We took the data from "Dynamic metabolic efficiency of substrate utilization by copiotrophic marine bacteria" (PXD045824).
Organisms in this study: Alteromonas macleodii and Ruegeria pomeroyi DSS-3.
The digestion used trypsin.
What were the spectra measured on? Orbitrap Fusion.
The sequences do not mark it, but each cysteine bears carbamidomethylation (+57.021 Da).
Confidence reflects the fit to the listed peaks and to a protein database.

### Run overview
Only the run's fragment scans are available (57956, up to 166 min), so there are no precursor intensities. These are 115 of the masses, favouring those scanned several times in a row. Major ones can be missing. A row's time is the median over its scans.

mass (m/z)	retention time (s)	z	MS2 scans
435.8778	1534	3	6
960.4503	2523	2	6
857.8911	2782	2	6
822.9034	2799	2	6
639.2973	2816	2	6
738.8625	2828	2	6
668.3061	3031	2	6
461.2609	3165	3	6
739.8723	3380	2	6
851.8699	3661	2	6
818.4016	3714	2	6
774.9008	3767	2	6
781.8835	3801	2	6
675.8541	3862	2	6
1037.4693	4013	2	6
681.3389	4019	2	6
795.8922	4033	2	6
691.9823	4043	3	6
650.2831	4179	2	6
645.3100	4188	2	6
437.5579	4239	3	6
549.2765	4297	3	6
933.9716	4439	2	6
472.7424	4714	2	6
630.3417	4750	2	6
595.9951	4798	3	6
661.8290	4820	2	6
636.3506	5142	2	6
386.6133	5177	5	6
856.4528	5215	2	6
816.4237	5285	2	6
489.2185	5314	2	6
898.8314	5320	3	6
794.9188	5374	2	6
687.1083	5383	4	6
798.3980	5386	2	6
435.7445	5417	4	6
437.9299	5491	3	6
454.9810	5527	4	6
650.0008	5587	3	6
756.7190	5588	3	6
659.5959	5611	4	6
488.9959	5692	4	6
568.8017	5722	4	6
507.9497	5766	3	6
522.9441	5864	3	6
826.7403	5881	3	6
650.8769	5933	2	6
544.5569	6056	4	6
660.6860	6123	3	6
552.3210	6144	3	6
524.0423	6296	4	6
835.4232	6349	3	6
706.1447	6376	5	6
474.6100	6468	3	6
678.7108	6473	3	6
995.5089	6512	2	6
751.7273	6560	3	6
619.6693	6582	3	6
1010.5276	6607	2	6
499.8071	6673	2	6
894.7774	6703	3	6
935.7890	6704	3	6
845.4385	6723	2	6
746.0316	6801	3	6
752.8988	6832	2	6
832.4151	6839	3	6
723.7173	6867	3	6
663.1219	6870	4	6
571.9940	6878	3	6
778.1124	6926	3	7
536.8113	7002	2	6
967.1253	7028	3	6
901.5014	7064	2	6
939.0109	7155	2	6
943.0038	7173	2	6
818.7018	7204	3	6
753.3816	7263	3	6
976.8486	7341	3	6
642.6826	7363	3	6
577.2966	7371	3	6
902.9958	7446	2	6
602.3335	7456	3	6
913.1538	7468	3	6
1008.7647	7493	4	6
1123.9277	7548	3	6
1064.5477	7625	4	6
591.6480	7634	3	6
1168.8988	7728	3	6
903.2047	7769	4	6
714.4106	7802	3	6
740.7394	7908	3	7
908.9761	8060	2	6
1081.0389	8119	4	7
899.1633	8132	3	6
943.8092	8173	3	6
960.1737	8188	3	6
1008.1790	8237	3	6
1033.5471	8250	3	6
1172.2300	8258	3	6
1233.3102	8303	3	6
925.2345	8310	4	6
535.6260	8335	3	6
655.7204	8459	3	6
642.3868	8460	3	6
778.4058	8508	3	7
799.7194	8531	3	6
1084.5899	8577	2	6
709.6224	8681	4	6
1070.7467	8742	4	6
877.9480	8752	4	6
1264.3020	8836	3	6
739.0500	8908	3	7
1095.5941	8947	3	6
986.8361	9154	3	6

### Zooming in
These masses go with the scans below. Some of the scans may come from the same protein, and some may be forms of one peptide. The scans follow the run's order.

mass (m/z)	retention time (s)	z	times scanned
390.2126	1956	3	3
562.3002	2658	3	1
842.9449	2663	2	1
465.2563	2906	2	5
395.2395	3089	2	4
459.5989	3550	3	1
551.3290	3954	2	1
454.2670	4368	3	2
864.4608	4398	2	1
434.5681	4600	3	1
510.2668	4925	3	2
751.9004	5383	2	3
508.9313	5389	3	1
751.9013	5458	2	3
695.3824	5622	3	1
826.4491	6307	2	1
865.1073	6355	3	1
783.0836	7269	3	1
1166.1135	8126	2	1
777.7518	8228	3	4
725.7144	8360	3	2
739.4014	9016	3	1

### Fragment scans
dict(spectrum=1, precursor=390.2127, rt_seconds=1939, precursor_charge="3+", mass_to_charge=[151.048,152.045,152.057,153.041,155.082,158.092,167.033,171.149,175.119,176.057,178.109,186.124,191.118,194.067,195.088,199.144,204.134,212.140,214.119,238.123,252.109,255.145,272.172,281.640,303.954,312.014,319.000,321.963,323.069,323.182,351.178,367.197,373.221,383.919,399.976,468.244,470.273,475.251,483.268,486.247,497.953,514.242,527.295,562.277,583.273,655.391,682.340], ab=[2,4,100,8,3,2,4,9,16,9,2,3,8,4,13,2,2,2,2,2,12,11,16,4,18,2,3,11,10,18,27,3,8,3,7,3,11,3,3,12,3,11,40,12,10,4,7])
Ion assignments: y1 at 175.119 | y2 at 272.172 | y3 at 373.221 | y4 at 470.273 | y5 at 527.295 | y6 at 655.391 | b2 at 195.088 | b3 at 252.109 | b4 at 351.178 | b5 at 514.242 | y1-NH3 at 158.092 | y2-NH3 at 255.145 | y3-H2O^2 at 178.109 | a4 at 323.182 | a5 at 486.247 | int(GGV) at 214.119
Proposed peptide: HGGVYKGPTPR 99%
From: Large ribosomal subunit protein uL4 (rplD, Q5LLU7)

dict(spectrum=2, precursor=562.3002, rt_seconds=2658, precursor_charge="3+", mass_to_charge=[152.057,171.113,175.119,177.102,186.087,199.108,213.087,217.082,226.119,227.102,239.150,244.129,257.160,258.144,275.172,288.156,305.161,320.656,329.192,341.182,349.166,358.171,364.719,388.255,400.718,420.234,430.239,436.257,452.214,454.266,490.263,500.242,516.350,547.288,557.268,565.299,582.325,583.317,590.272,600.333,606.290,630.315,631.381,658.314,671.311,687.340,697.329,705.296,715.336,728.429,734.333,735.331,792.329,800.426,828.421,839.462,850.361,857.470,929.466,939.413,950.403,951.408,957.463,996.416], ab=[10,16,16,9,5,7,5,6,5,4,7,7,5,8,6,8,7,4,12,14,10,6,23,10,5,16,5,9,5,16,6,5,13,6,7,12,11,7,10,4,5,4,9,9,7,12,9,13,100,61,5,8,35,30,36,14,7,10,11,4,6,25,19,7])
Ion assignments: y2 at 275.172 | y3 at 388.255 | y4 at 516.350 | y5 at 631.381 | y6 at 728.429 | y6^2 at 364.719 | y7 at 857.470 | b4 at 500.242 | b5 at 557.268 | b6 at 658.314 | b7 at 715.336 | b7^2 at 358.171 | b8 at 828.421 | b9 at 957.463 | y2-H2O at 257.160 | y2-NH3 at 258.144 | y7-H2O at 839.462 | y7-H2O^2 at 420.234 | b2-NH3 at 239.150 | b3-H2O^2 at 177.102 | b6-H2O^2 at 320.656 | b7-H2O at 697.329 | b7-H2O^2 at 349.166 | a6 at 630.315 | a7 at 687.340 | a8 at 800.426 | a9 at 929.466 | int(GI) at 171.113 | int(EP-CO) at 199.108 | int(PD) at 213.087 | int(EP) at 227.102 | int(DK) at 244.129 | int(PDK) at 341.182 | int(PDKL) at 454.266 | int(PDKLQ) at 582.325
Proposed peptide: VRDEGTGIEPDKLQK 99%
From: histidine kinase (SPO2036, Q5LRT8)
Probably co-isolated: GAGFSDCTPGR, charge 2, m/z 562.74; its peaks: y1 at 175.119 | b3 at 186.087 | y3 at 329.192 | y4 at 430.239 | y5 at 590.272 | y6 at 705.296 | y7 at 792.329 | y9 at 996.416

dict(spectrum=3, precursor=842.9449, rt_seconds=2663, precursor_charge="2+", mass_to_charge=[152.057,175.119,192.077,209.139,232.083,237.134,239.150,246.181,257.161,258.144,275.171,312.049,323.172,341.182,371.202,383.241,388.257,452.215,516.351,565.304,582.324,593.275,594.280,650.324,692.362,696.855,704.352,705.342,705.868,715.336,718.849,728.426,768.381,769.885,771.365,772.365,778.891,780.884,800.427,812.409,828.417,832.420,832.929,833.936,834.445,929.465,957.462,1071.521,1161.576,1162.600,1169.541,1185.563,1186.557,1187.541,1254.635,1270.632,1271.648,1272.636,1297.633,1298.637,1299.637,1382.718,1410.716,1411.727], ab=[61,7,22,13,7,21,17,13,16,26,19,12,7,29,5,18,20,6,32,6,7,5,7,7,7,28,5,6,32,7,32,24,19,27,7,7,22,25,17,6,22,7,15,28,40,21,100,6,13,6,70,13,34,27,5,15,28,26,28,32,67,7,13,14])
Same neutral mass as scan 2, in a different charge state and at about the same time. Recurring here: scan 2's b7, b8, b9, y2, y3, y4 and y6.
Ion assignments: y2 at 275.171 | y3 at 388.257 | y4 at 516.351 | y6 at 728.426 | b3 at 371.202 | b7 at 715.336 | b8 at 828.417 | b9 at 957.462 | b11 at 1169.541 | b12 at 1297.633 | b13 at 1410.716 | b13^2 at 705.868 | b14^2 at 769.885 | y2-H2O at 257.161 | y2-NH3 at 258.144 | b2-NH3 at 239.150 | b13-H2O^2 at 696.855 | a8 at 800.427 | a9 at 929.465 | a13 at 1382.718 | precursor-H2O^2 at 833.936 | int(PDK) at 341.182 | int(PDKLQ) at 582.324 | precursor-H2O^2 isotope at 834.445 | b12 isotope at 1298.637 | b13 isotope at 1411.727
Proposed peptide: VRDEGTGIEPDKLQK 99%
From: histidine kinase (SPO2036, Q5LRT8)

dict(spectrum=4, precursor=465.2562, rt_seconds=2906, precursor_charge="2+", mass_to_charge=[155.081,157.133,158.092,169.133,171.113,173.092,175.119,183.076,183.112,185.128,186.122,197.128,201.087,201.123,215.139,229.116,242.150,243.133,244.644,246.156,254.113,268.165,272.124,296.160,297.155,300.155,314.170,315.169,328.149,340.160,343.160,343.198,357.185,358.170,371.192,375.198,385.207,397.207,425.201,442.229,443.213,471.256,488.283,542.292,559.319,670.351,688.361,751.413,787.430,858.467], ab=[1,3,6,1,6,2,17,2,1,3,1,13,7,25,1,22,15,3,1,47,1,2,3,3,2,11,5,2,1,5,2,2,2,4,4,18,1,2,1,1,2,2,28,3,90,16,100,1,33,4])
Ion assignments: y1 at 175.119 | y2 at 246.156 | y3 at 375.198 | y4 at 488.283 | y4^2 at 244.644 | y5 at 559.319 | y6 at 688.361 | y7 at 787.430 | y8 at 858.467 | b3 at 242.150 | b4 at 371.192 | b5 at 442.229 | y1-NH3 at 158.092 | y3-H2O at 357.185 | y3-NH3 at 358.170 | y4-NH3 at 471.256 | y5-NH3 at 542.292 | y6-H2O at 670.351 | a4 at 343.198 | int(AL-CO) at 157.133 | int(AV) at 171.113 | int(EA-CO) at 173.092 | int(EA-H2O) at 183.076 | int(AL) at 185.128 | int(EA) at 201.087 | int(VE-CO) at 201.123 | int(LE-CO) at 215.139 | int(VE) at 229.116 | int(LE) at 243.133 | int(EAL-H2O) at 296.160 | int(AVE) at 300.155 | int(EAL) at 314.170 | int(ALEA) at 385.207 | int(EALE) at 443.213
Proposed peptide: AAVEALEAR 99%
From: Large ribosomal subunit protein uL4 (rplD, Q5LLU7)

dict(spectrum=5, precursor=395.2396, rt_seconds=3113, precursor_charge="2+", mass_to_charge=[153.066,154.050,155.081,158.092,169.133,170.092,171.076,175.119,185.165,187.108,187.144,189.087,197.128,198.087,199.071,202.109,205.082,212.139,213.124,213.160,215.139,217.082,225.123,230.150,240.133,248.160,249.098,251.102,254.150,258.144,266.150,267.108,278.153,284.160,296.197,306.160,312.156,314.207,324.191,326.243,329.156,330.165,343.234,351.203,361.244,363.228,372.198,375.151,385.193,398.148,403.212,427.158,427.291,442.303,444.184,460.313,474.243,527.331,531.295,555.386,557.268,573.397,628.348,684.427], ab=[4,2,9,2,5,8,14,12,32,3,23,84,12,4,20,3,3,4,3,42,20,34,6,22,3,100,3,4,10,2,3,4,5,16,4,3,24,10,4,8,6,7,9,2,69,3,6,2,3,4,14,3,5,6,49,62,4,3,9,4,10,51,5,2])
Ion assignments: y2 at 248.160 | y3 at 361.244 | y4 at 460.313 | y5 at 573.397 | b2 at 217.082 | b3 at 330.165 | y2-H2O at 230.150 | y3-H2O at 343.234 | y4-H2O at 442.303 | y5-H2O at 555.386 | b2-H2O at 199.071 | b3-H2O at 312.156 | a2 at 189.087 | int(LV-CO) at 185.165 | int(TL-CO) at 187.144 | int(TL-H2O) at 197.128 | int(LV) at 213.160 | int(TL) at 215.139 | int(TLV-H2O) at 296.197 | int(TLV) at 314.207 | int(LVL) at 326.243 | int(TLVL) at 427.291
Proposed peptide: DTLVLTK 99%
From: Large ribosomal subunit protein uL4 (rplD, Q5LLU7)
Probably co-isolated: RGDDLPPGVMK, charge 3, m/z 395.54; its peaks: y2 at 278.153 | b3 at 329.156 | b4 at 444.184 | y5 at 531.295 | b5 at 557.268 | y6 at 628.348

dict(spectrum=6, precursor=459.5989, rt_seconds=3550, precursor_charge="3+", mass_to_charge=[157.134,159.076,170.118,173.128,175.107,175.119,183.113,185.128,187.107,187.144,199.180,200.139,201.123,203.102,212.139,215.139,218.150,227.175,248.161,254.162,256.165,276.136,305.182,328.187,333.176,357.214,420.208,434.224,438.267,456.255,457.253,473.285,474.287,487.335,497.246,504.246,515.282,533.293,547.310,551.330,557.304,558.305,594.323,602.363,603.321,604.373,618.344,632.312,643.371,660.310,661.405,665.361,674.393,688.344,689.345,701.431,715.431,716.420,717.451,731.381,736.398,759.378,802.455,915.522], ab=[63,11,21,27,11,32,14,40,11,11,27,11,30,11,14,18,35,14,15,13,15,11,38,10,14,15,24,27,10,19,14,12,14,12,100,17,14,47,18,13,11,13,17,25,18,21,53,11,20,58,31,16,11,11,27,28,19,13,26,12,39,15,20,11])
Ion assignments: y2 at 248.161 | y3 at 305.182 | y4 at 420.208 | y5 at 533.293 | y10^2 at 551.330 | b2 at 276.136 | b4 at 504.246 | b5 at 603.321 | y5-H2O at 515.282 | y6-H2O at 643.371 | b2-CH4SO at 212.139 | precursor-CH4SO^3 at 438.267
Proposed peptide: M[+15.9949]KLDVIKLDGTK 99%
From: Large ribosomal subunit protein uL4 (rplD, Q5LLU7)
Probably co-isolated: RPQDYVALTDAK, charge 3, m/z 459.58; its peaks: y2 at 218.150 | b2 at 254.162 | y3 at 333.176 | y4 at 434.224 | b4 at 497.246 | y5 at 547.310 | y6 at 618.344 | b5 at 660.310 | b6 at 759.378

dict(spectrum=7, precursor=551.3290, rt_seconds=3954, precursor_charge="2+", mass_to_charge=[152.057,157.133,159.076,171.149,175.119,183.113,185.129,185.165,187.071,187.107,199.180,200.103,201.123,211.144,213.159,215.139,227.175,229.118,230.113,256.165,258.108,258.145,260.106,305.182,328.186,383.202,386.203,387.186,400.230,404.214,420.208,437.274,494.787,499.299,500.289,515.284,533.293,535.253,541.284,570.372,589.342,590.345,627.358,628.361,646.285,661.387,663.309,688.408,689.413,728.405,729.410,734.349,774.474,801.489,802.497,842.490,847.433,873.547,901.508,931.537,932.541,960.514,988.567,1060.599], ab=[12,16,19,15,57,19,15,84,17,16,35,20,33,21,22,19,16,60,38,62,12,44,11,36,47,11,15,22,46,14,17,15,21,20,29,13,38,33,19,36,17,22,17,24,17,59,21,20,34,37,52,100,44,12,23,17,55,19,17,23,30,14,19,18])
Relative to scan 6, the neutral mass is about 275.13 Da lighter. Shared peaks include that scan's y3, y4 and y5. Moved by the same mass: that scan's b4 to 229.118 (b2 here), b5 to 328.186 (b3 here).
Ion assignments: y3 at 305.182 | y4 at 420.208 | y5 at 533.293 | y6 at 661.387 | y7 at 774.474 | y8 at 873.547 | y8^2 at 437.274 | y9 at 988.567 | y9^2 at 494.787 | b2 at 229.118 | b3 at 328.186 | y5-H2O at 515.284 | y5-H2O^2 at 258.145 | a2 at 201.123 | int(LDGT) at 387.186
Proposed peptide: LDVIKLDGTK 99%
From: Large ribosomal subunit protein uL4 (rplD, Q5LLU7)
Probably co-isolated: SGLLTQVPAGR, charge 2, m/z 549.82; its peaks: y1 at 175.119 | y4 at 400.230 | y5 at 499.299 | y6 at 627.358 | y7 at 728.405

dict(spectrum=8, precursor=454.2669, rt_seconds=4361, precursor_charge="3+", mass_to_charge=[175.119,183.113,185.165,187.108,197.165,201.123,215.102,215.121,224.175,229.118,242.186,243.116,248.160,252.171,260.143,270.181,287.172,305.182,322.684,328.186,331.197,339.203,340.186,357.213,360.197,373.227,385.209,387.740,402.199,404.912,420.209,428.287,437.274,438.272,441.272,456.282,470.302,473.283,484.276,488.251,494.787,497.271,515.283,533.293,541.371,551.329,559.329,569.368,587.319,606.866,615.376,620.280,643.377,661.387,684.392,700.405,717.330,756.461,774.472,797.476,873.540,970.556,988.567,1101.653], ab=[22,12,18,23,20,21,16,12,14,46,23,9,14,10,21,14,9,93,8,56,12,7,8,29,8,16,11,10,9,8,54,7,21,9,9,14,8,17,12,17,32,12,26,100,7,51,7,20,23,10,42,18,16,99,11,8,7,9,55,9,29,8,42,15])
Compared with scan 6, the neutral mass is about 16.00 Da lighter. Shared peaks include scan 6's y2, y3, y4, y5 and y10^2. Moved by the same mass: scan 6's b2 to 260.143, b4 to 488.251, b5 to 587.319.
Ion assignments: y2 at 248.160 | y3 at 305.182 | y4 at 420.209 | y5 at 533.293 | y6 at 661.387 | y6^2 at 331.197 | y7 at 774.472 | y7^2 at 387.740 | y8 at 873.540 | y8^2 at 437.274 | y9 at 988.567 | y9^2 at 494.787 | y10 at 1101.653 | y10^2 at 551.329 | y11^2 at 615.376 | b2 at 260.143 | b3 at 373.227 | b4 at 488.251 | b5 at 587.319 | b6 at 700.405 | y3-H2O at 287.172 | y4-H2O at 402.199 | y5-H2O at 515.283 | y6-H2O at 643.377 | y6-NH3^2 at 322.684 | y7-H2O at 756.461 | y9-H2O at 970.556 | y11-NH3^2 at 606.866 | b2-NH3 at 243.116 | a5 at 559.329 | int(DV-CO) at 187.108 | int(LD-CO) at 201.123 | int(DV) at 215.102 | int(LD) at 229.118 | int(KL) at 242.186 | int(LDV) at 328.186 | int(KLD) at 357.213 | int(LDVI) at 441.272 | int(KLDV) at 456.282
Proposed peptide: MKLDVIKLDGTK 99%
From: Large ribosomal subunit protein uL4 (rplD, Q5LLU7)

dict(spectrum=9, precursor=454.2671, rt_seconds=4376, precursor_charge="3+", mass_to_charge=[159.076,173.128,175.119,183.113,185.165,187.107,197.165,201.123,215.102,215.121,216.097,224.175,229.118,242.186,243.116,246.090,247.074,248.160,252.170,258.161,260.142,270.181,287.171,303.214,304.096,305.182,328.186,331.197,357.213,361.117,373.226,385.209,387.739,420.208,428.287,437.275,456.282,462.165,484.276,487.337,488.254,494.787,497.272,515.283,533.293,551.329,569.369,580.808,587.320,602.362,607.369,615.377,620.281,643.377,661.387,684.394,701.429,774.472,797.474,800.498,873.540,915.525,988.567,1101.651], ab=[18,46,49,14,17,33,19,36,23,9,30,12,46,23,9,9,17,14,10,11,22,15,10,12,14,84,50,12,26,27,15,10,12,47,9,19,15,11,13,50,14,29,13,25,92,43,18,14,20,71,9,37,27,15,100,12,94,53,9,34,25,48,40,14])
Same precursor as scan 8 and at about the same time. Shared peaks include scan 8's y7^2, y8, y8^2, y9, y9^2, y10, y10^2 and y11^2.
Ion assignments: y2 at 248.160 | y3 at 305.182 | y4 at 420.208 | y5 at 533.293 | y6 at 661.387 | y6^2 at 331.197 | y7 at 774.472 | y7^2 at 387.739 | y8 at 873.540 | y8^2 at 437.275 | y9 at 988.567 | y9^2 at 494.787 | y10 at 1101.651 | y10^2 at 551.329 | y11^2 at 615.377 | b2 at 260.142 | b3 at 373.226 | b4 at 488.254 | b5 at 587.320 | y3-H2O at 287.171 | y5-H2O at 515.283 | y6-H2O at 643.377 | b2-NH3 at 243.116 | int(GT) at 159.076 | int(DV-CO) at 187.107 | int(DV) at 215.102 | int(LD) at 229.118 | int(KL) at 242.186 | int(LDV) at 328.186 | int(KLD) at 357.213 | int(KLDV) at 456.282
Proposed peptide: MKLDVIKLDGTK 99%
From: Large ribosomal subunit protein uL4 (rplD, Q5LLU7)
Probably co-isolated: VTGGMDVVDAIKR, charge 3, m/z 454.25; its peaks: y1 at 175.119 | b2 at 201.123 | y2 at 303.214 | y4 at 487.337 | y5 at 602.362 | y6 at 701.429 | y7 at 800.498 | y8 at 915.525

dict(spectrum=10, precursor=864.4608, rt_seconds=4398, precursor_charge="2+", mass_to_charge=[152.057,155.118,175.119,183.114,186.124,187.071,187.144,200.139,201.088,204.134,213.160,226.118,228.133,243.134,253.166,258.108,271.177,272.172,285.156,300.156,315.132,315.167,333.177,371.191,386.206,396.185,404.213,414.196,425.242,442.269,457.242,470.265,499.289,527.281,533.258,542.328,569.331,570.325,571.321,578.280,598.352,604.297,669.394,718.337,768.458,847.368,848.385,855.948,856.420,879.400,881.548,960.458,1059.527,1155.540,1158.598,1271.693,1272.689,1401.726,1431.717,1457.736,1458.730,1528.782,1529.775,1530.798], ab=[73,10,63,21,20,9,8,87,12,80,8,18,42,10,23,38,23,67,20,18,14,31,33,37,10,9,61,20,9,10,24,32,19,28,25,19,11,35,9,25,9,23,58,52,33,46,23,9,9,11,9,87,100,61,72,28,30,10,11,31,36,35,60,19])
Ion assignments: y2 at 204.134 | y3 at 333.177 | y4 at 404.213 | y5 at 533.258 | y6 at 604.297 | y7 at 718.337 | y8 at 847.368 | y9 at 960.458 | y10 at 1059.527 | y11 at 1158.598 | y12 at 1271.693 | y14 at 1457.736 | y15 at 1528.782 | b2 at 200.139 | b3 at 271.177 | b5 at 457.242 | b6 at 570.325 | b7 at 669.394 | b8 at 768.458 | b9 at 881.548 | y2-H2O at 186.124 | y3-H2O at 315.167 | y4-H2O at 386.206 | b2-NH3 at 183.114 | b3-H2O at 253.166 | a6 at 542.328 | precursor-NH3^2 at 855.948 | int(GE) at 187.071 | int(AE) at 201.088 | int(LV) at 213.160 | int(EL) at 243.134 | int(AGE) at 258.108 | int(GEL) at 300.156 | int(ENA) at 315.132 | int(AGEL) at 371.191 | y12 isotope at 1272.689 | y14 isotope at 1458.730 | y15 isotope at 1529.775
Proposed peptide: AKAGELVVIENAEAEGK 99%
From: Large ribosomal subunit protein uL4 (rplD, Q5LLU7)

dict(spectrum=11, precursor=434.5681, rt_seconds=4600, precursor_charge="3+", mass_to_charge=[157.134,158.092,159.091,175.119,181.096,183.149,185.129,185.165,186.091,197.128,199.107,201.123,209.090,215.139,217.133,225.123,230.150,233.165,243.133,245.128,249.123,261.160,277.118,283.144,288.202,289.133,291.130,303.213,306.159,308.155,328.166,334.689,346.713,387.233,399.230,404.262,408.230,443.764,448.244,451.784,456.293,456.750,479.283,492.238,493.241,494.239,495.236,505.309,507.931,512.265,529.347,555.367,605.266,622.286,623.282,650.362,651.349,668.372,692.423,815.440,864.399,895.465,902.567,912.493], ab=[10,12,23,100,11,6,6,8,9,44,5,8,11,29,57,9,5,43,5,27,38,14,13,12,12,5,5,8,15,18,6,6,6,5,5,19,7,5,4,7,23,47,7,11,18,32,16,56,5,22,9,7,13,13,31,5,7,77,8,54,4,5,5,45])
Ion assignments: y1 at 175.119 | y2 at 303.213 | y3 at 404.262 | y4 at 505.309 | y5 at 668.372 | y5^2 at 334.689 | y6 at 815.440 | y7 at 912.493 | y7^2 at 456.750 | b2 at 261.160 | y1-NH3 at 158.092 | y3-NH3 at 387.233 | y5-H2O at 650.362 | y5-NH3 at 651.349 | y7-NH3 at 895.465 | y8-H2O^2 at 512.265 | a2 at 233.165 | int(PF-CO) at 217.133 | int(TK) at 230.150 | int(PF) at 245.128 | int(FE-CO) at 249.123 | int(FE) at 277.118
Proposed peptide: IFEPFYTTKR 99%
From: histidine kinase (SPO2036, Q5LRT8)

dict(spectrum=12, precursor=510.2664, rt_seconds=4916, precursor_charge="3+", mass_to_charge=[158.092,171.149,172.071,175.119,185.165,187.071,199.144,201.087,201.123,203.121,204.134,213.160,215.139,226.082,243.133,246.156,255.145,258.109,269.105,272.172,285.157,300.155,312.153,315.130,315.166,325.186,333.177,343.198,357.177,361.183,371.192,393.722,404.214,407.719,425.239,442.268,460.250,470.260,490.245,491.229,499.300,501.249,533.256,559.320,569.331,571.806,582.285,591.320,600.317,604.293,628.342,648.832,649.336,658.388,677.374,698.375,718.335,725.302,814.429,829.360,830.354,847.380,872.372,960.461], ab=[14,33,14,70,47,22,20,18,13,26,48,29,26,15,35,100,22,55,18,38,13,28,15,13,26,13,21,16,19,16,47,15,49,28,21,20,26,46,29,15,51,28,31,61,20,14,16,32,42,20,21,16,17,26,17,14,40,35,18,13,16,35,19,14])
Relative to scan 10, the neutral mass is about 199.13 Da lighter. Recurring here: that scan's y2, y3, y4, y5, y6, y7, y8 and y9. Moved by the same mass: that scan's b5 to 258.109 (b3 here), b6 to 371.192 (b4 here), b7 to 470.260 (b5 here), b8 to 569.331 (b6 here).
Ion assignments: y2 at 204.134 | y3 at 333.177 | y4 at 404.214 | y5 at 533.256 | y6 at 604.293 | y7 at 718.335 | y8 at 847.380 | y9 at 960.461 | b3 at 258.109 | b4 at 371.192 | b5 at 470.260 | b6 at 569.331 | y3-H2O at 315.166 | y8-H2O at 829.360 | y8-NH3 at 830.354 | a4 at 343.198 | a5 at 442.268 | int(GEL) at 300.155 | int(ENA) at 315.130 | int(IEN) at 357.177
Proposed peptide: AGELVVIENAEAEGK 99%
From: Large ribosomal subunit protein uL4 (rplD, Q5LLU7)
Probably co-isolated: MHGLGNDFVVVDAR, charge 3, m/z 510.59; its peaks: y1 at 175.119 | y2 at 246.156 | b2 at 269.105 | y3 at 361.183 | y4 at 460.250 | y5 at 559.320 | y6 at 658.388 | b7 at 725.302 | b8 at 872.372

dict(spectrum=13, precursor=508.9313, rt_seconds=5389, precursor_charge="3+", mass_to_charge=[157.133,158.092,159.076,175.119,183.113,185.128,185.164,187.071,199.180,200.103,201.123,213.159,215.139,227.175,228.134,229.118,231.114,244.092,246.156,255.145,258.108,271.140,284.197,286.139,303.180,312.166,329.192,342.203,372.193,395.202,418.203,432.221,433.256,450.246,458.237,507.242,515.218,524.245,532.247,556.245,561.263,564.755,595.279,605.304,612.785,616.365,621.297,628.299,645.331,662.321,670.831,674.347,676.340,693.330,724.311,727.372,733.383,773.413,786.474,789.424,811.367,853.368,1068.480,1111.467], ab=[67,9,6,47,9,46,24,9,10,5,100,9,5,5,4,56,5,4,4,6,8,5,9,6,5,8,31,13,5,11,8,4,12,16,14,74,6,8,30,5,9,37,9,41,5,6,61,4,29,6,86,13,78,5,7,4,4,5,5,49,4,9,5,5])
Ion assignments: y1 at 175.119 | y2 at 246.156 | y4 at 450.246 | y6 at 693.330 | y8^2 at 432.221 | y11^2 at 564.755 | y12^2 at 621.297 | y13^2 at 670.831 | y14^2 at 727.372 | b2 at 185.128 | b3 at 284.197 | b8 at 733.383 | y1-NH3 at 158.092 | y11-NH3 at 1111.467 | y11-NH3^2 at 556.245 | y12-NH3^2 at 612.785 | y13-NH3^2 at 662.321 | a2 at 157.133 | int(GAA) at 200.103
Proposed peptide: ALVIDGAAVNEGFAR, carrying a sodium ion in place of a proton (+21.982 Da) at an undetermined site 90%
From: Large ribosomal subunit protein uL4 (rplD, Q5LLU7)

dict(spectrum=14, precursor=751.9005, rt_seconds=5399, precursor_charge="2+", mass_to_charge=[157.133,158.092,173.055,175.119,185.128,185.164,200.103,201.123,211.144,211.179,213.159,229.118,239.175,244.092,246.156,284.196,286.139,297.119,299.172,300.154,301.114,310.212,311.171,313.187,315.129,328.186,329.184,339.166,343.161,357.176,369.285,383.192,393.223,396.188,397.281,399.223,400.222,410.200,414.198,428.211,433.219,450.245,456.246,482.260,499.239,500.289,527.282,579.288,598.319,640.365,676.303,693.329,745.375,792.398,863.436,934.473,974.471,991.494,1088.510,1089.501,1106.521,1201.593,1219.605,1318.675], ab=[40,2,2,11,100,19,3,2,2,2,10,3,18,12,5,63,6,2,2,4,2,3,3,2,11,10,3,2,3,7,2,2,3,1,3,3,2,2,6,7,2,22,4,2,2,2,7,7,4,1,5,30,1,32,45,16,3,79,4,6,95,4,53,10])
Relative to scan 13, this peptide measures about 21.99 Da lighter. The peaks in common include scan 13's b2, b3, y1, y2, y4 and y6.
Ion assignments: y1 at 175.119 | y2 at 246.156 | y3 at 393.223 | y4 at 450.245 | y5 at 579.288 | y6 at 693.329 | y7 at 792.398 | y8 at 863.436 | y9 at 934.473 | y10 at 991.494 | y11 at 1106.521 | y12 at 1219.605 | y13 at 1318.675 | b2 at 185.128 | b3 at 284.196 | b4 at 397.281 | b7 at 640.365 | y1-NH3 at 158.092 | y4-NH3 at 433.219 | y6-NH3 at 676.303 | y10-NH3 at 974.471 | y11-H2O at 1088.510 | y11-NH3 at 1089.501 | y12-H2O at 1201.593 | a2 at 157.133 | a4 at 369.285 | int(DG) at 173.055 | int(LV-CO) at 185.164 | int(GAA) at 200.103 | int(ID-CO) at 201.123 | int(LV) at 213.159 | int(ID) at 229.118 | int(NE) at 244.092 | int(IDG) at 286.139 | int(GAAV) at 299.172 | int(NEG) at 301.114 | int(DGAA) at 315.129 | int(VID) at 328.186 | int(VNE) at 343.161 | int(IDGA) at 357.176 | int(AVNE) at 414.198
Proposed peptide: ALVIDGAAVNEGFAR 99%
From: Large ribosomal subunit protein uL4 (rplD, Q5LLU7)

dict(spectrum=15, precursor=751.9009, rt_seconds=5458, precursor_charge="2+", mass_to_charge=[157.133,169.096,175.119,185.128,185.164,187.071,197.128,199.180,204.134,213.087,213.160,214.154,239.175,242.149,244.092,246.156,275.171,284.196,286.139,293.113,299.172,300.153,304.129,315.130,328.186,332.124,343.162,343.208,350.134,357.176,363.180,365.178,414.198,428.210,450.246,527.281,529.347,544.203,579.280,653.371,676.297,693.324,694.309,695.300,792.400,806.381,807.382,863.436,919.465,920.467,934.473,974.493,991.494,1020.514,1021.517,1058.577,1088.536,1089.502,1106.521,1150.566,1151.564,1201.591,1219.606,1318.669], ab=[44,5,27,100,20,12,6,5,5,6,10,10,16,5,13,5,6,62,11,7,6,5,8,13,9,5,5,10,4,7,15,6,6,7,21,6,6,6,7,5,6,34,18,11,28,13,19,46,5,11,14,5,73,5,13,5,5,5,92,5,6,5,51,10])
The same precursor as scan 14. Recurring here: scan 14's y6, y7, y8, y9, y10, y11, y12 and y13.
Ion assignments: y1 at 175.119 | y2 at 246.156 | y4 at 450.246 | y6 at 693.324 | y7 at 792.400 | y8 at 863.436 | y9 at 934.473 | y10 at 991.494 | y11 at 1106.521 | y12 at 1219.606 | y13 at 1318.669 | b2 at 185.128 | b3 at 284.196 | y11-NH3 at 1089.502 | y12-H2O at 1201.591 | a2 at 157.133 | int(LV-CO) at 185.164 | int(EG) at 187.071 | int(LV) at 213.160 | int(AAV) at 242.149 | int(NE) at 244.092 | int(IDG) at 286.139 | int(GAAV) at 299.172 | int(DGAA) at 315.130 | int(VID) at 328.186 | int(VNE) at 343.162 | int(IDGA) at 357.176 | int(AVNE) at 414.198
Proposed peptide: ALVIDGAAVNEGFAR 99%
From: Large ribosomal subunit protein uL4 (rplD, Q5LLU7)

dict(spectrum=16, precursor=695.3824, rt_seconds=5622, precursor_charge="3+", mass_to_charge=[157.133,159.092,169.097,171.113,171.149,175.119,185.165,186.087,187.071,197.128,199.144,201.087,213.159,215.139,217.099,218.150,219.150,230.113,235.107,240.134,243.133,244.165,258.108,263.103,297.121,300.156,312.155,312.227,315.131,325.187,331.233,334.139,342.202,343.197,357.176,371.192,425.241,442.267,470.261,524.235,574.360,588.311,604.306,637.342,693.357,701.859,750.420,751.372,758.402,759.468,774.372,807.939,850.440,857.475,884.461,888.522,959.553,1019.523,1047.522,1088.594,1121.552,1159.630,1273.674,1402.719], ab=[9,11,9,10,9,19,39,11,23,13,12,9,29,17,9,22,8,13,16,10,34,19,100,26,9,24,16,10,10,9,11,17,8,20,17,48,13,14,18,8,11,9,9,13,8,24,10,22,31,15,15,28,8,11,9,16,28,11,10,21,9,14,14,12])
Compared with scan 12, this peptide measures about 555.35 Da heavier. Shared peaks include scan 12's b3, b4 and b5. Shifted by that mass: that scan's y2 to 759.468 (y8 here), y3 to 888.522 (y9 here), y4 to 959.553 (y10 here), y5 to 1088.594 (y11 here), y6 to 1159.630 (y12 here).
Ion assignments: y2 at 218.150 | y3 at 331.233 | y6 at 574.360 | y8 at 759.468 | y9 at 888.522 | y10 at 959.553 | y11 at 1088.594 | y12 at 1159.630 | y13 at 1273.674 | y13^2 at 637.342 | y14 at 1402.719 | y14^2 at 701.859 | y15^2 at 758.402 | y16^2 at 807.939 | y17^2 at 857.475 | b3 at 258.108 | b4 at 371.192 | b5 at 470.261 | a3 at 230.113 | a4 at 343.197 | a5 at 442.267 | int(VV-CO) at 171.149 | int(LV-CO) at 185.165 | int(NA) at 186.087 | int(GE) at 187.071 | int(VV) at 199.144 | int(AE) at 201.087 | int(LV) at 213.159 | int(EL-CO) at 215.139 | int(EL) at 243.133 | int(ENA-H2O) at 297.121 | int(GEL) at 300.156 | int(LVV) at 312.227 | int(ENA) at 315.131 | int(ELV) at 342.202 | int(IEN) at 357.176
Proposed peptide: AGELVVIENAEAEGKTAALAK 99%
From: Large ribosomal subunit protein uL4 (rplD, Q5LLU7)

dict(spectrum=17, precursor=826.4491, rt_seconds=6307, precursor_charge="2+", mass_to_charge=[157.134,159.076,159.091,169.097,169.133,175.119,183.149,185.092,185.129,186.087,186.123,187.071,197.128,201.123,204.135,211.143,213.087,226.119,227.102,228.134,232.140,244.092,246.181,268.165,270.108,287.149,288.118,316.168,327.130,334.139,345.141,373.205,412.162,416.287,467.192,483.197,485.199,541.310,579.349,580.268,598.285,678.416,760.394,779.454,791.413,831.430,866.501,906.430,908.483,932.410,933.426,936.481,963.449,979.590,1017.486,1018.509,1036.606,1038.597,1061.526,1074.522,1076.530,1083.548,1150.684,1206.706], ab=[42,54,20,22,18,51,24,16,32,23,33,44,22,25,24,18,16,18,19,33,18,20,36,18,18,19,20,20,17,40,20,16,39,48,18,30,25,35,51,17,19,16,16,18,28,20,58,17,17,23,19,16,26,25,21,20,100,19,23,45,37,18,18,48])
Ion assignments: y2 at 246.181 | y4 at 416.287 | y5 at 579.349 | y6 at 678.416 | y7 at 779.454 | y8 at 866.501 | y9 at 979.590 | y10 at 1036.606 | y12 at 1206.706 | b2 at 159.076 | b3 at 288.118 | b4 at 345.141 | b3-H2O at 270.108 | b4-H2O at 327.130 | b6-H2O at 485.199 | b7-H2O at 598.285 | int(GLG) at 228.134 | int(GEG) at 244.092
Proposed peptide: TGEGTGLGLSTVYGIVK 99%
From: histidine kinase (SPO2036, Q5LRT8)

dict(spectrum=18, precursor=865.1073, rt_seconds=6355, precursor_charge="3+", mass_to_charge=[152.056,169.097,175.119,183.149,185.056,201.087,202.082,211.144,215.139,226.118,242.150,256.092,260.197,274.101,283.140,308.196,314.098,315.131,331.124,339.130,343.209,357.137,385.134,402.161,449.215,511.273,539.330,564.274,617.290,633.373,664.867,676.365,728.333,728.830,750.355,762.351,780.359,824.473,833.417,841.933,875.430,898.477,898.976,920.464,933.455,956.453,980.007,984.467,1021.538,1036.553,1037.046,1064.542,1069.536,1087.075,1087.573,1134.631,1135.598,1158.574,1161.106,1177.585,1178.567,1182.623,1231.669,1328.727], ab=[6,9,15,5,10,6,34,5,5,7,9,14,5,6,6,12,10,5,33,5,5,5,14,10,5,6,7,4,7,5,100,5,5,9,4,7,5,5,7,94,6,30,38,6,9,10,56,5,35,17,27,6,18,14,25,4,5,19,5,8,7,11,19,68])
Ion assignments: y1 at 175.119 | y3 at 343.209 | y5 at 539.330 | y7 at 824.473 | y16^2 at 841.933 | y17^2 at 898.477 | y18^2 at 980.007 | y19^2 at 1036.553 | y20^2 at 1087.075 | b3 at 274.101 | y10-NH3 at 1064.542 | y16-NH3^2 at 833.417 | b3-H2O at 256.092 | b6-H2O at 617.290 | b7-H2O at 780.359 | y17^2 isotope at 898.976 | y19^2 isotope at 1037.046 | y20^2 isotope at 1087.573
Proposed peptide: GSEFTLYLPAYQAAAGEERPVPAR 90%
From: histidine kinase (SPO2036, Q5LRT8)
Probably co-isolated: SNEAPPLPMEYGALIK, charge 2, m/z 865.44; its peaks: b2 at 202.082 | y2 at 260.197 | b3 at 331.124 | b4 at 402.161 | y9 at 1021.538 | y11 at 1231.669 | y12 at 1328.727

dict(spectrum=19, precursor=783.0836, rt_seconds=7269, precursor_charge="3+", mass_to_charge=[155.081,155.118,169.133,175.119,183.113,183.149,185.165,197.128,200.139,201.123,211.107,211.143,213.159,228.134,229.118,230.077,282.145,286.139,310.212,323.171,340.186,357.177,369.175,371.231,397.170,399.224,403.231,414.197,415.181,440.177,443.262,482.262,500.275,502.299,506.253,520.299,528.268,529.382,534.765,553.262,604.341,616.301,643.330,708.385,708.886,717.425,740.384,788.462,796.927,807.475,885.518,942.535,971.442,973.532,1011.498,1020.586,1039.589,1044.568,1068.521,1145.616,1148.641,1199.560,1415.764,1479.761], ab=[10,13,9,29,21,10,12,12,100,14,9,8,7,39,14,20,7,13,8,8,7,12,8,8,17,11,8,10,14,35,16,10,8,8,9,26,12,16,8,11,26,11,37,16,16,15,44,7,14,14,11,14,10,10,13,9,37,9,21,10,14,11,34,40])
Ion assignments: y1 at 175.119 | y4 at 529.382 | y6 at 807.475 | y8 at 1020.586 | y10 at 1148.641 | y13 at 1479.761 | y13^2 at 740.384 | y14^2 at 796.927 | b2 at 228.134 | b3 at 357.177 | b4 at 414.197 | y13-CH4SO at 1415.764 | y13-CH4SO^2 at 708.385 | b2-NH3 at 211.107 | b4-NH3 at 397.170 | a2 at 200.139 | int(GLD) at 286.139 | int(GLDI) at 399.224 | int(EGLD) at 415.181 | y13-CH4SO^2 isotope at 708.886
Proposed peptide: NIEGLDILPSM[+15.9949]GANVYDILKR 99%
From: Large ribosomal subunit protein uL4 (rplD, Q5LLU7)
Probably co-isolated: MAPVIYPTTNLTATEQLVLDR, charge 3, m/z 782.75; its peaks: y3 at 403.231 | y4 at 502.299 | y8 at 973.532 | y9 at 1044.568 | y10 at 1145.616

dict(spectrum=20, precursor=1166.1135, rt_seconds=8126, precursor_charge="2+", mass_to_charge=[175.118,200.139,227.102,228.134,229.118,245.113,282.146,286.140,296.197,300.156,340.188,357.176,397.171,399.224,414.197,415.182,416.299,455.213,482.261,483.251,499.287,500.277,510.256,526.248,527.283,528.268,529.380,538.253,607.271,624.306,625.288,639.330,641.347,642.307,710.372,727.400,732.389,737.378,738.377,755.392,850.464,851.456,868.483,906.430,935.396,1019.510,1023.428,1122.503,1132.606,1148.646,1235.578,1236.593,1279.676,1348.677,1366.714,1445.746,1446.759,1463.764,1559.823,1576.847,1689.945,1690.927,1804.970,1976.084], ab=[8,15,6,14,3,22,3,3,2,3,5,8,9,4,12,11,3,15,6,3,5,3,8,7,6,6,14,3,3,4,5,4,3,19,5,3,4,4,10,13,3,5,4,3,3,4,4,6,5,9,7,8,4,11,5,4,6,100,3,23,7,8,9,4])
Against scan 19, the neutral mass is about 16.02 Da lighter. The peaks in common include scan 19's b2, b3, b4, y1, y4 and y10. Moved by the same mass, divided by the ion's charge: scan 19's y13 to 1463.764, y13^2 to 732.389.
Ion assignments: y1 at 175.118 | y3 at 416.299 | y4 at 529.380 | y10 at 1148.646 | y11 at 1279.676 | y12 at 1366.714 | y13 at 1463.764 | y13^2 at 732.389 | y14 at 1576.847 | y15 at 1689.945 | y16 at 1804.970 | b2 at 228.134 | b3 at 357.176 | b4 at 414.197 | b5 at 527.283 | b6 at 642.307 | b7 at 755.392 | b8 at 868.483 | y13-H2O at 1445.746 | y14-NH3 at 1559.823 | b4-NH3 at 397.171 | b5-NH3 at 510.256 | b6-NH3 at 625.288 | b7-H2O at 737.378 | b8-H2O at 850.464 | b8-NH3 at 851.456 | a2 at 200.139 | a5 at 499.287 | a7 at 727.400 | int(LD) at 229.118 | int(IEG-H2O) at 282.146 | int(GLD) at 286.140 | int(IEG) at 300.156 | int(GLDI) at 399.224 | int(EGLD) at 415.182 | y13-H2O isotope at 1446.759
Proposed peptide: NIEGLDILPSMGANVYDILKR 90%
From: Large ribosomal subunit protein uL4 (rplD, Q5LLU7)

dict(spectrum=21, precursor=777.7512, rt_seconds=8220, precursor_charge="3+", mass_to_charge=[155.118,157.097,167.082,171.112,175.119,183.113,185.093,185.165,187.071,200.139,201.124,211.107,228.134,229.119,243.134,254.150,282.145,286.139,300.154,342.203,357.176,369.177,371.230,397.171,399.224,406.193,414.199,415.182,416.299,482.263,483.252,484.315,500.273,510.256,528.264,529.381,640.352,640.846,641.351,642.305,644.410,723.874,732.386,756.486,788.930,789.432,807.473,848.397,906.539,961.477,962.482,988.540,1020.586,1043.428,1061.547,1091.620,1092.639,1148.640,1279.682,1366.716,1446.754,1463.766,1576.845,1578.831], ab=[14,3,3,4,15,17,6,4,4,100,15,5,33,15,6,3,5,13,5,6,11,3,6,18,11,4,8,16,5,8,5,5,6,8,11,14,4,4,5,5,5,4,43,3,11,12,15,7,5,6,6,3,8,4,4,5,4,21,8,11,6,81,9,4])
The same neutral mass as scan 20, in a different charge state, but 2 min later. The peaks in common include scan 20's y3, y4, y10, y11, y12, y13, y13^2 and y14.
Ion assignments: y1 at 175.119 | y3 at 416.299 | y4 at 529.381 | y5 at 644.410 | y6 at 807.473 | y7 at 906.539 | y8 at 1020.586 | y9 at 1091.620 | y10 at 1148.640 | y11 at 1279.682 | y11^2 at 640.352 | y12 at 1366.716 | y13 at 1463.766 | y13^2 at 732.386 | y14 at 1576.845 | y14^2 at 788.930 | b2 at 228.134 | b3 at 357.176 | b4 at 414.199 | b6 at 642.305 | y13-NH3 at 1446.754 | y13-NH3^2 at 723.874 | b2-NH3 at 211.107 | b4-NH3 at 397.171 | b5-NH3 at 510.256 | a2 at 200.139 | int(PS-CO) at 157.097 | int(PS-H2O) at 167.082 | int(GL) at 171.112 | int(PS) at 185.093 | int(EG) at 187.071 | int(LD-CO) at 201.124 | int(LD) at 229.119 | int(IE) at 243.134 | int(IEG-H2O) at 282.145 | int(GLD) at 286.139 | int(IEG) at 300.154 | int(LDI) at 342.203 | int(GLDI) at 399.224 | int(EGLD) at 415.182 | y14^2 isotope at 789.432
Proposed peptide: NIEGLDILPSMGANVYDILKR 99%
From: Large ribosomal subunit protein uL4 (rplD, Q5LLU7)

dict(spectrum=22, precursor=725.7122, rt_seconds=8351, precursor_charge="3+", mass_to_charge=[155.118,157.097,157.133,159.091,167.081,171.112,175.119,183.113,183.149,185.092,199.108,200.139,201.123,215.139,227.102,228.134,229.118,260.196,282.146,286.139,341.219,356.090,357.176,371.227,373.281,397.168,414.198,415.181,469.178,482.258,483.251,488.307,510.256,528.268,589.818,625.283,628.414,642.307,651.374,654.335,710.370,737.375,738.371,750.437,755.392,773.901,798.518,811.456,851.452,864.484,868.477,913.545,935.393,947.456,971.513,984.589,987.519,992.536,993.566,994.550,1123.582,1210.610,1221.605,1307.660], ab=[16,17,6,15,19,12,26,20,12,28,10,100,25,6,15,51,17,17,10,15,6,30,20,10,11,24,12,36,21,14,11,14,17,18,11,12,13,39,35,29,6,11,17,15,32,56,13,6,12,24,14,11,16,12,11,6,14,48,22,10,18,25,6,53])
Compared with scan 20, this peptide measures about 156.10 Da lighter. The peaks in common include scan 20's b2, b3, b4, b6, b7 and b8. Moved by the same mass: scan 20's y3 to 260.196 (y2 here), y4 to 373.281 (y3 here), y10 to 992.536 (y9 here), y11 to 1123.582 (y10 here), y12 to 1210.610 (y11 here).
Ion assignments: y2 at 260.196 | y3 at 373.281 | y4 at 488.307 | y5 at 651.374 | y6 at 750.437 | y7 at 864.484 | y9 at 992.536 | y10 at 1123.582 | y11 at 1210.610 | y12 at 1307.660 | y12^2 at 654.335 | b2 at 228.134 | b3 at 357.176 | b4 at 414.198 | b6 at 642.307 | b7 at 755.392 | b8 at 868.477 | b4-NH3 at 397.168 | b5-NH3 at 510.256 | b6-NH3 at 625.283 | b7-H2O at 737.375 | b7-NH3 at 738.371 | b8-NH3 at 851.452 | a2 at 200.139 | int(PS-CO) at 157.097 | int(PS-H2O) at 167.081 | int(GL) at 171.112 | int(PS) at 185.092 | int(LD-CO) at 201.123 | int(LD) at 229.118 | int(GLD) at 286.139 | int(EGLD) at 415.181
Proposed peptide: NIEGLDILPSMGANVYDILK 90%
From: Large ribosomal subunit protein uL4 (rplD, Q5LLU7)

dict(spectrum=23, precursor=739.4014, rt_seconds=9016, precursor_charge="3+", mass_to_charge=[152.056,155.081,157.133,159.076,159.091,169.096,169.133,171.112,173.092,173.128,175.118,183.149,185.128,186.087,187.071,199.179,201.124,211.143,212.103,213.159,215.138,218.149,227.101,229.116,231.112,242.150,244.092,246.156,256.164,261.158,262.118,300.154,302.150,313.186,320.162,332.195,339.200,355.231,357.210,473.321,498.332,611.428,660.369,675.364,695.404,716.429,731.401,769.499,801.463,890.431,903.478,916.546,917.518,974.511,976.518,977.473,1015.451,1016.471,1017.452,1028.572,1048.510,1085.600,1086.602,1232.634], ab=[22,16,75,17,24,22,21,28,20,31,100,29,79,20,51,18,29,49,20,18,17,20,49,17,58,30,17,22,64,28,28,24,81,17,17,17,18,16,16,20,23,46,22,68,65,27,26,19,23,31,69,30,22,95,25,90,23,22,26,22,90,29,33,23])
Ion assignments: no ion series assigned
Proposed peptide: not identified

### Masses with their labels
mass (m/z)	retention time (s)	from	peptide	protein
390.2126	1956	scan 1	HGGVYKGPTPR	rplD
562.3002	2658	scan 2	VRDEGTGIEPDKLQK	histidine kinase (Q5LRT8)
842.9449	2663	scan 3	VRDEGTGIEPDKLQK	histidine kinase (Q5LRT8)
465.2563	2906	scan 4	AAVEALEAR	rplD
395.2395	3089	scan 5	DTLVLTK	rplD
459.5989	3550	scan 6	M[+15.9949]KLDVIKLDGTK	rplD
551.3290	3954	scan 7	LDVIKLDGTK	rplD
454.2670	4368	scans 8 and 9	MKLDVIKLDGTK	rplD
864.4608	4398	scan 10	AKAGELVVIENAEAEGK	rplD
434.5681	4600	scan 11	IFEPFYTTKR	histidine kinase (Q5LRT8)
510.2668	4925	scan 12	AGELVVIENAEAEGK	rplD
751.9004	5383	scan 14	ALVIDGAAVNEGFAR	rplD
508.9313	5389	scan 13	ALVIDGAAVNEGFAR + a sodium ion in place of a proton (+21.982 Da) (site open)	rplD
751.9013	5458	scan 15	ALVIDGAAVNEGFAR	rplD
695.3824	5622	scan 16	AGELVVIENAEAEGKTAALAK	rplD
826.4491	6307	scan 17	TGEGTGLGLSTVYGIVK	histidine kinase (Q5LRT8)
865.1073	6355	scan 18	GSEFTLYLPAYQAAAGEERPVPAR	histidine kinase (Q5LRT8)
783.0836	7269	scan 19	NIEGLDILPSM[+15.9949]GANVYDILKR	rplD
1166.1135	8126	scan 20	NIEGLDILPSMGANVYDILKR	rplD
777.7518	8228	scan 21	NIEGLDILPSMGANVYDILKR	rplD
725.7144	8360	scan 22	NIEGLDILPSMGANVYDILK	rplD
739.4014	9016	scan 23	unknown	-

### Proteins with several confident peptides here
- Scans 1, 4, 5, 6, 7, 8, 9, 10, 12, 13, 14, 15, 16, 19, 20, 21 and 22: 11 peptides of Large ribosomal subunit protein uL4 (rplD, Q5LLU7). These scans cover residues 1-12, 84-94, 117-139, 149-163 and 167-203 of its 205 residues.
- Scans 2, 3, 11, 17 and 18: 4 peptides of histidine kinase (SPO2036, Q5LRT8). These scans cover residues 560-601 and 616-639 of its 768 residues.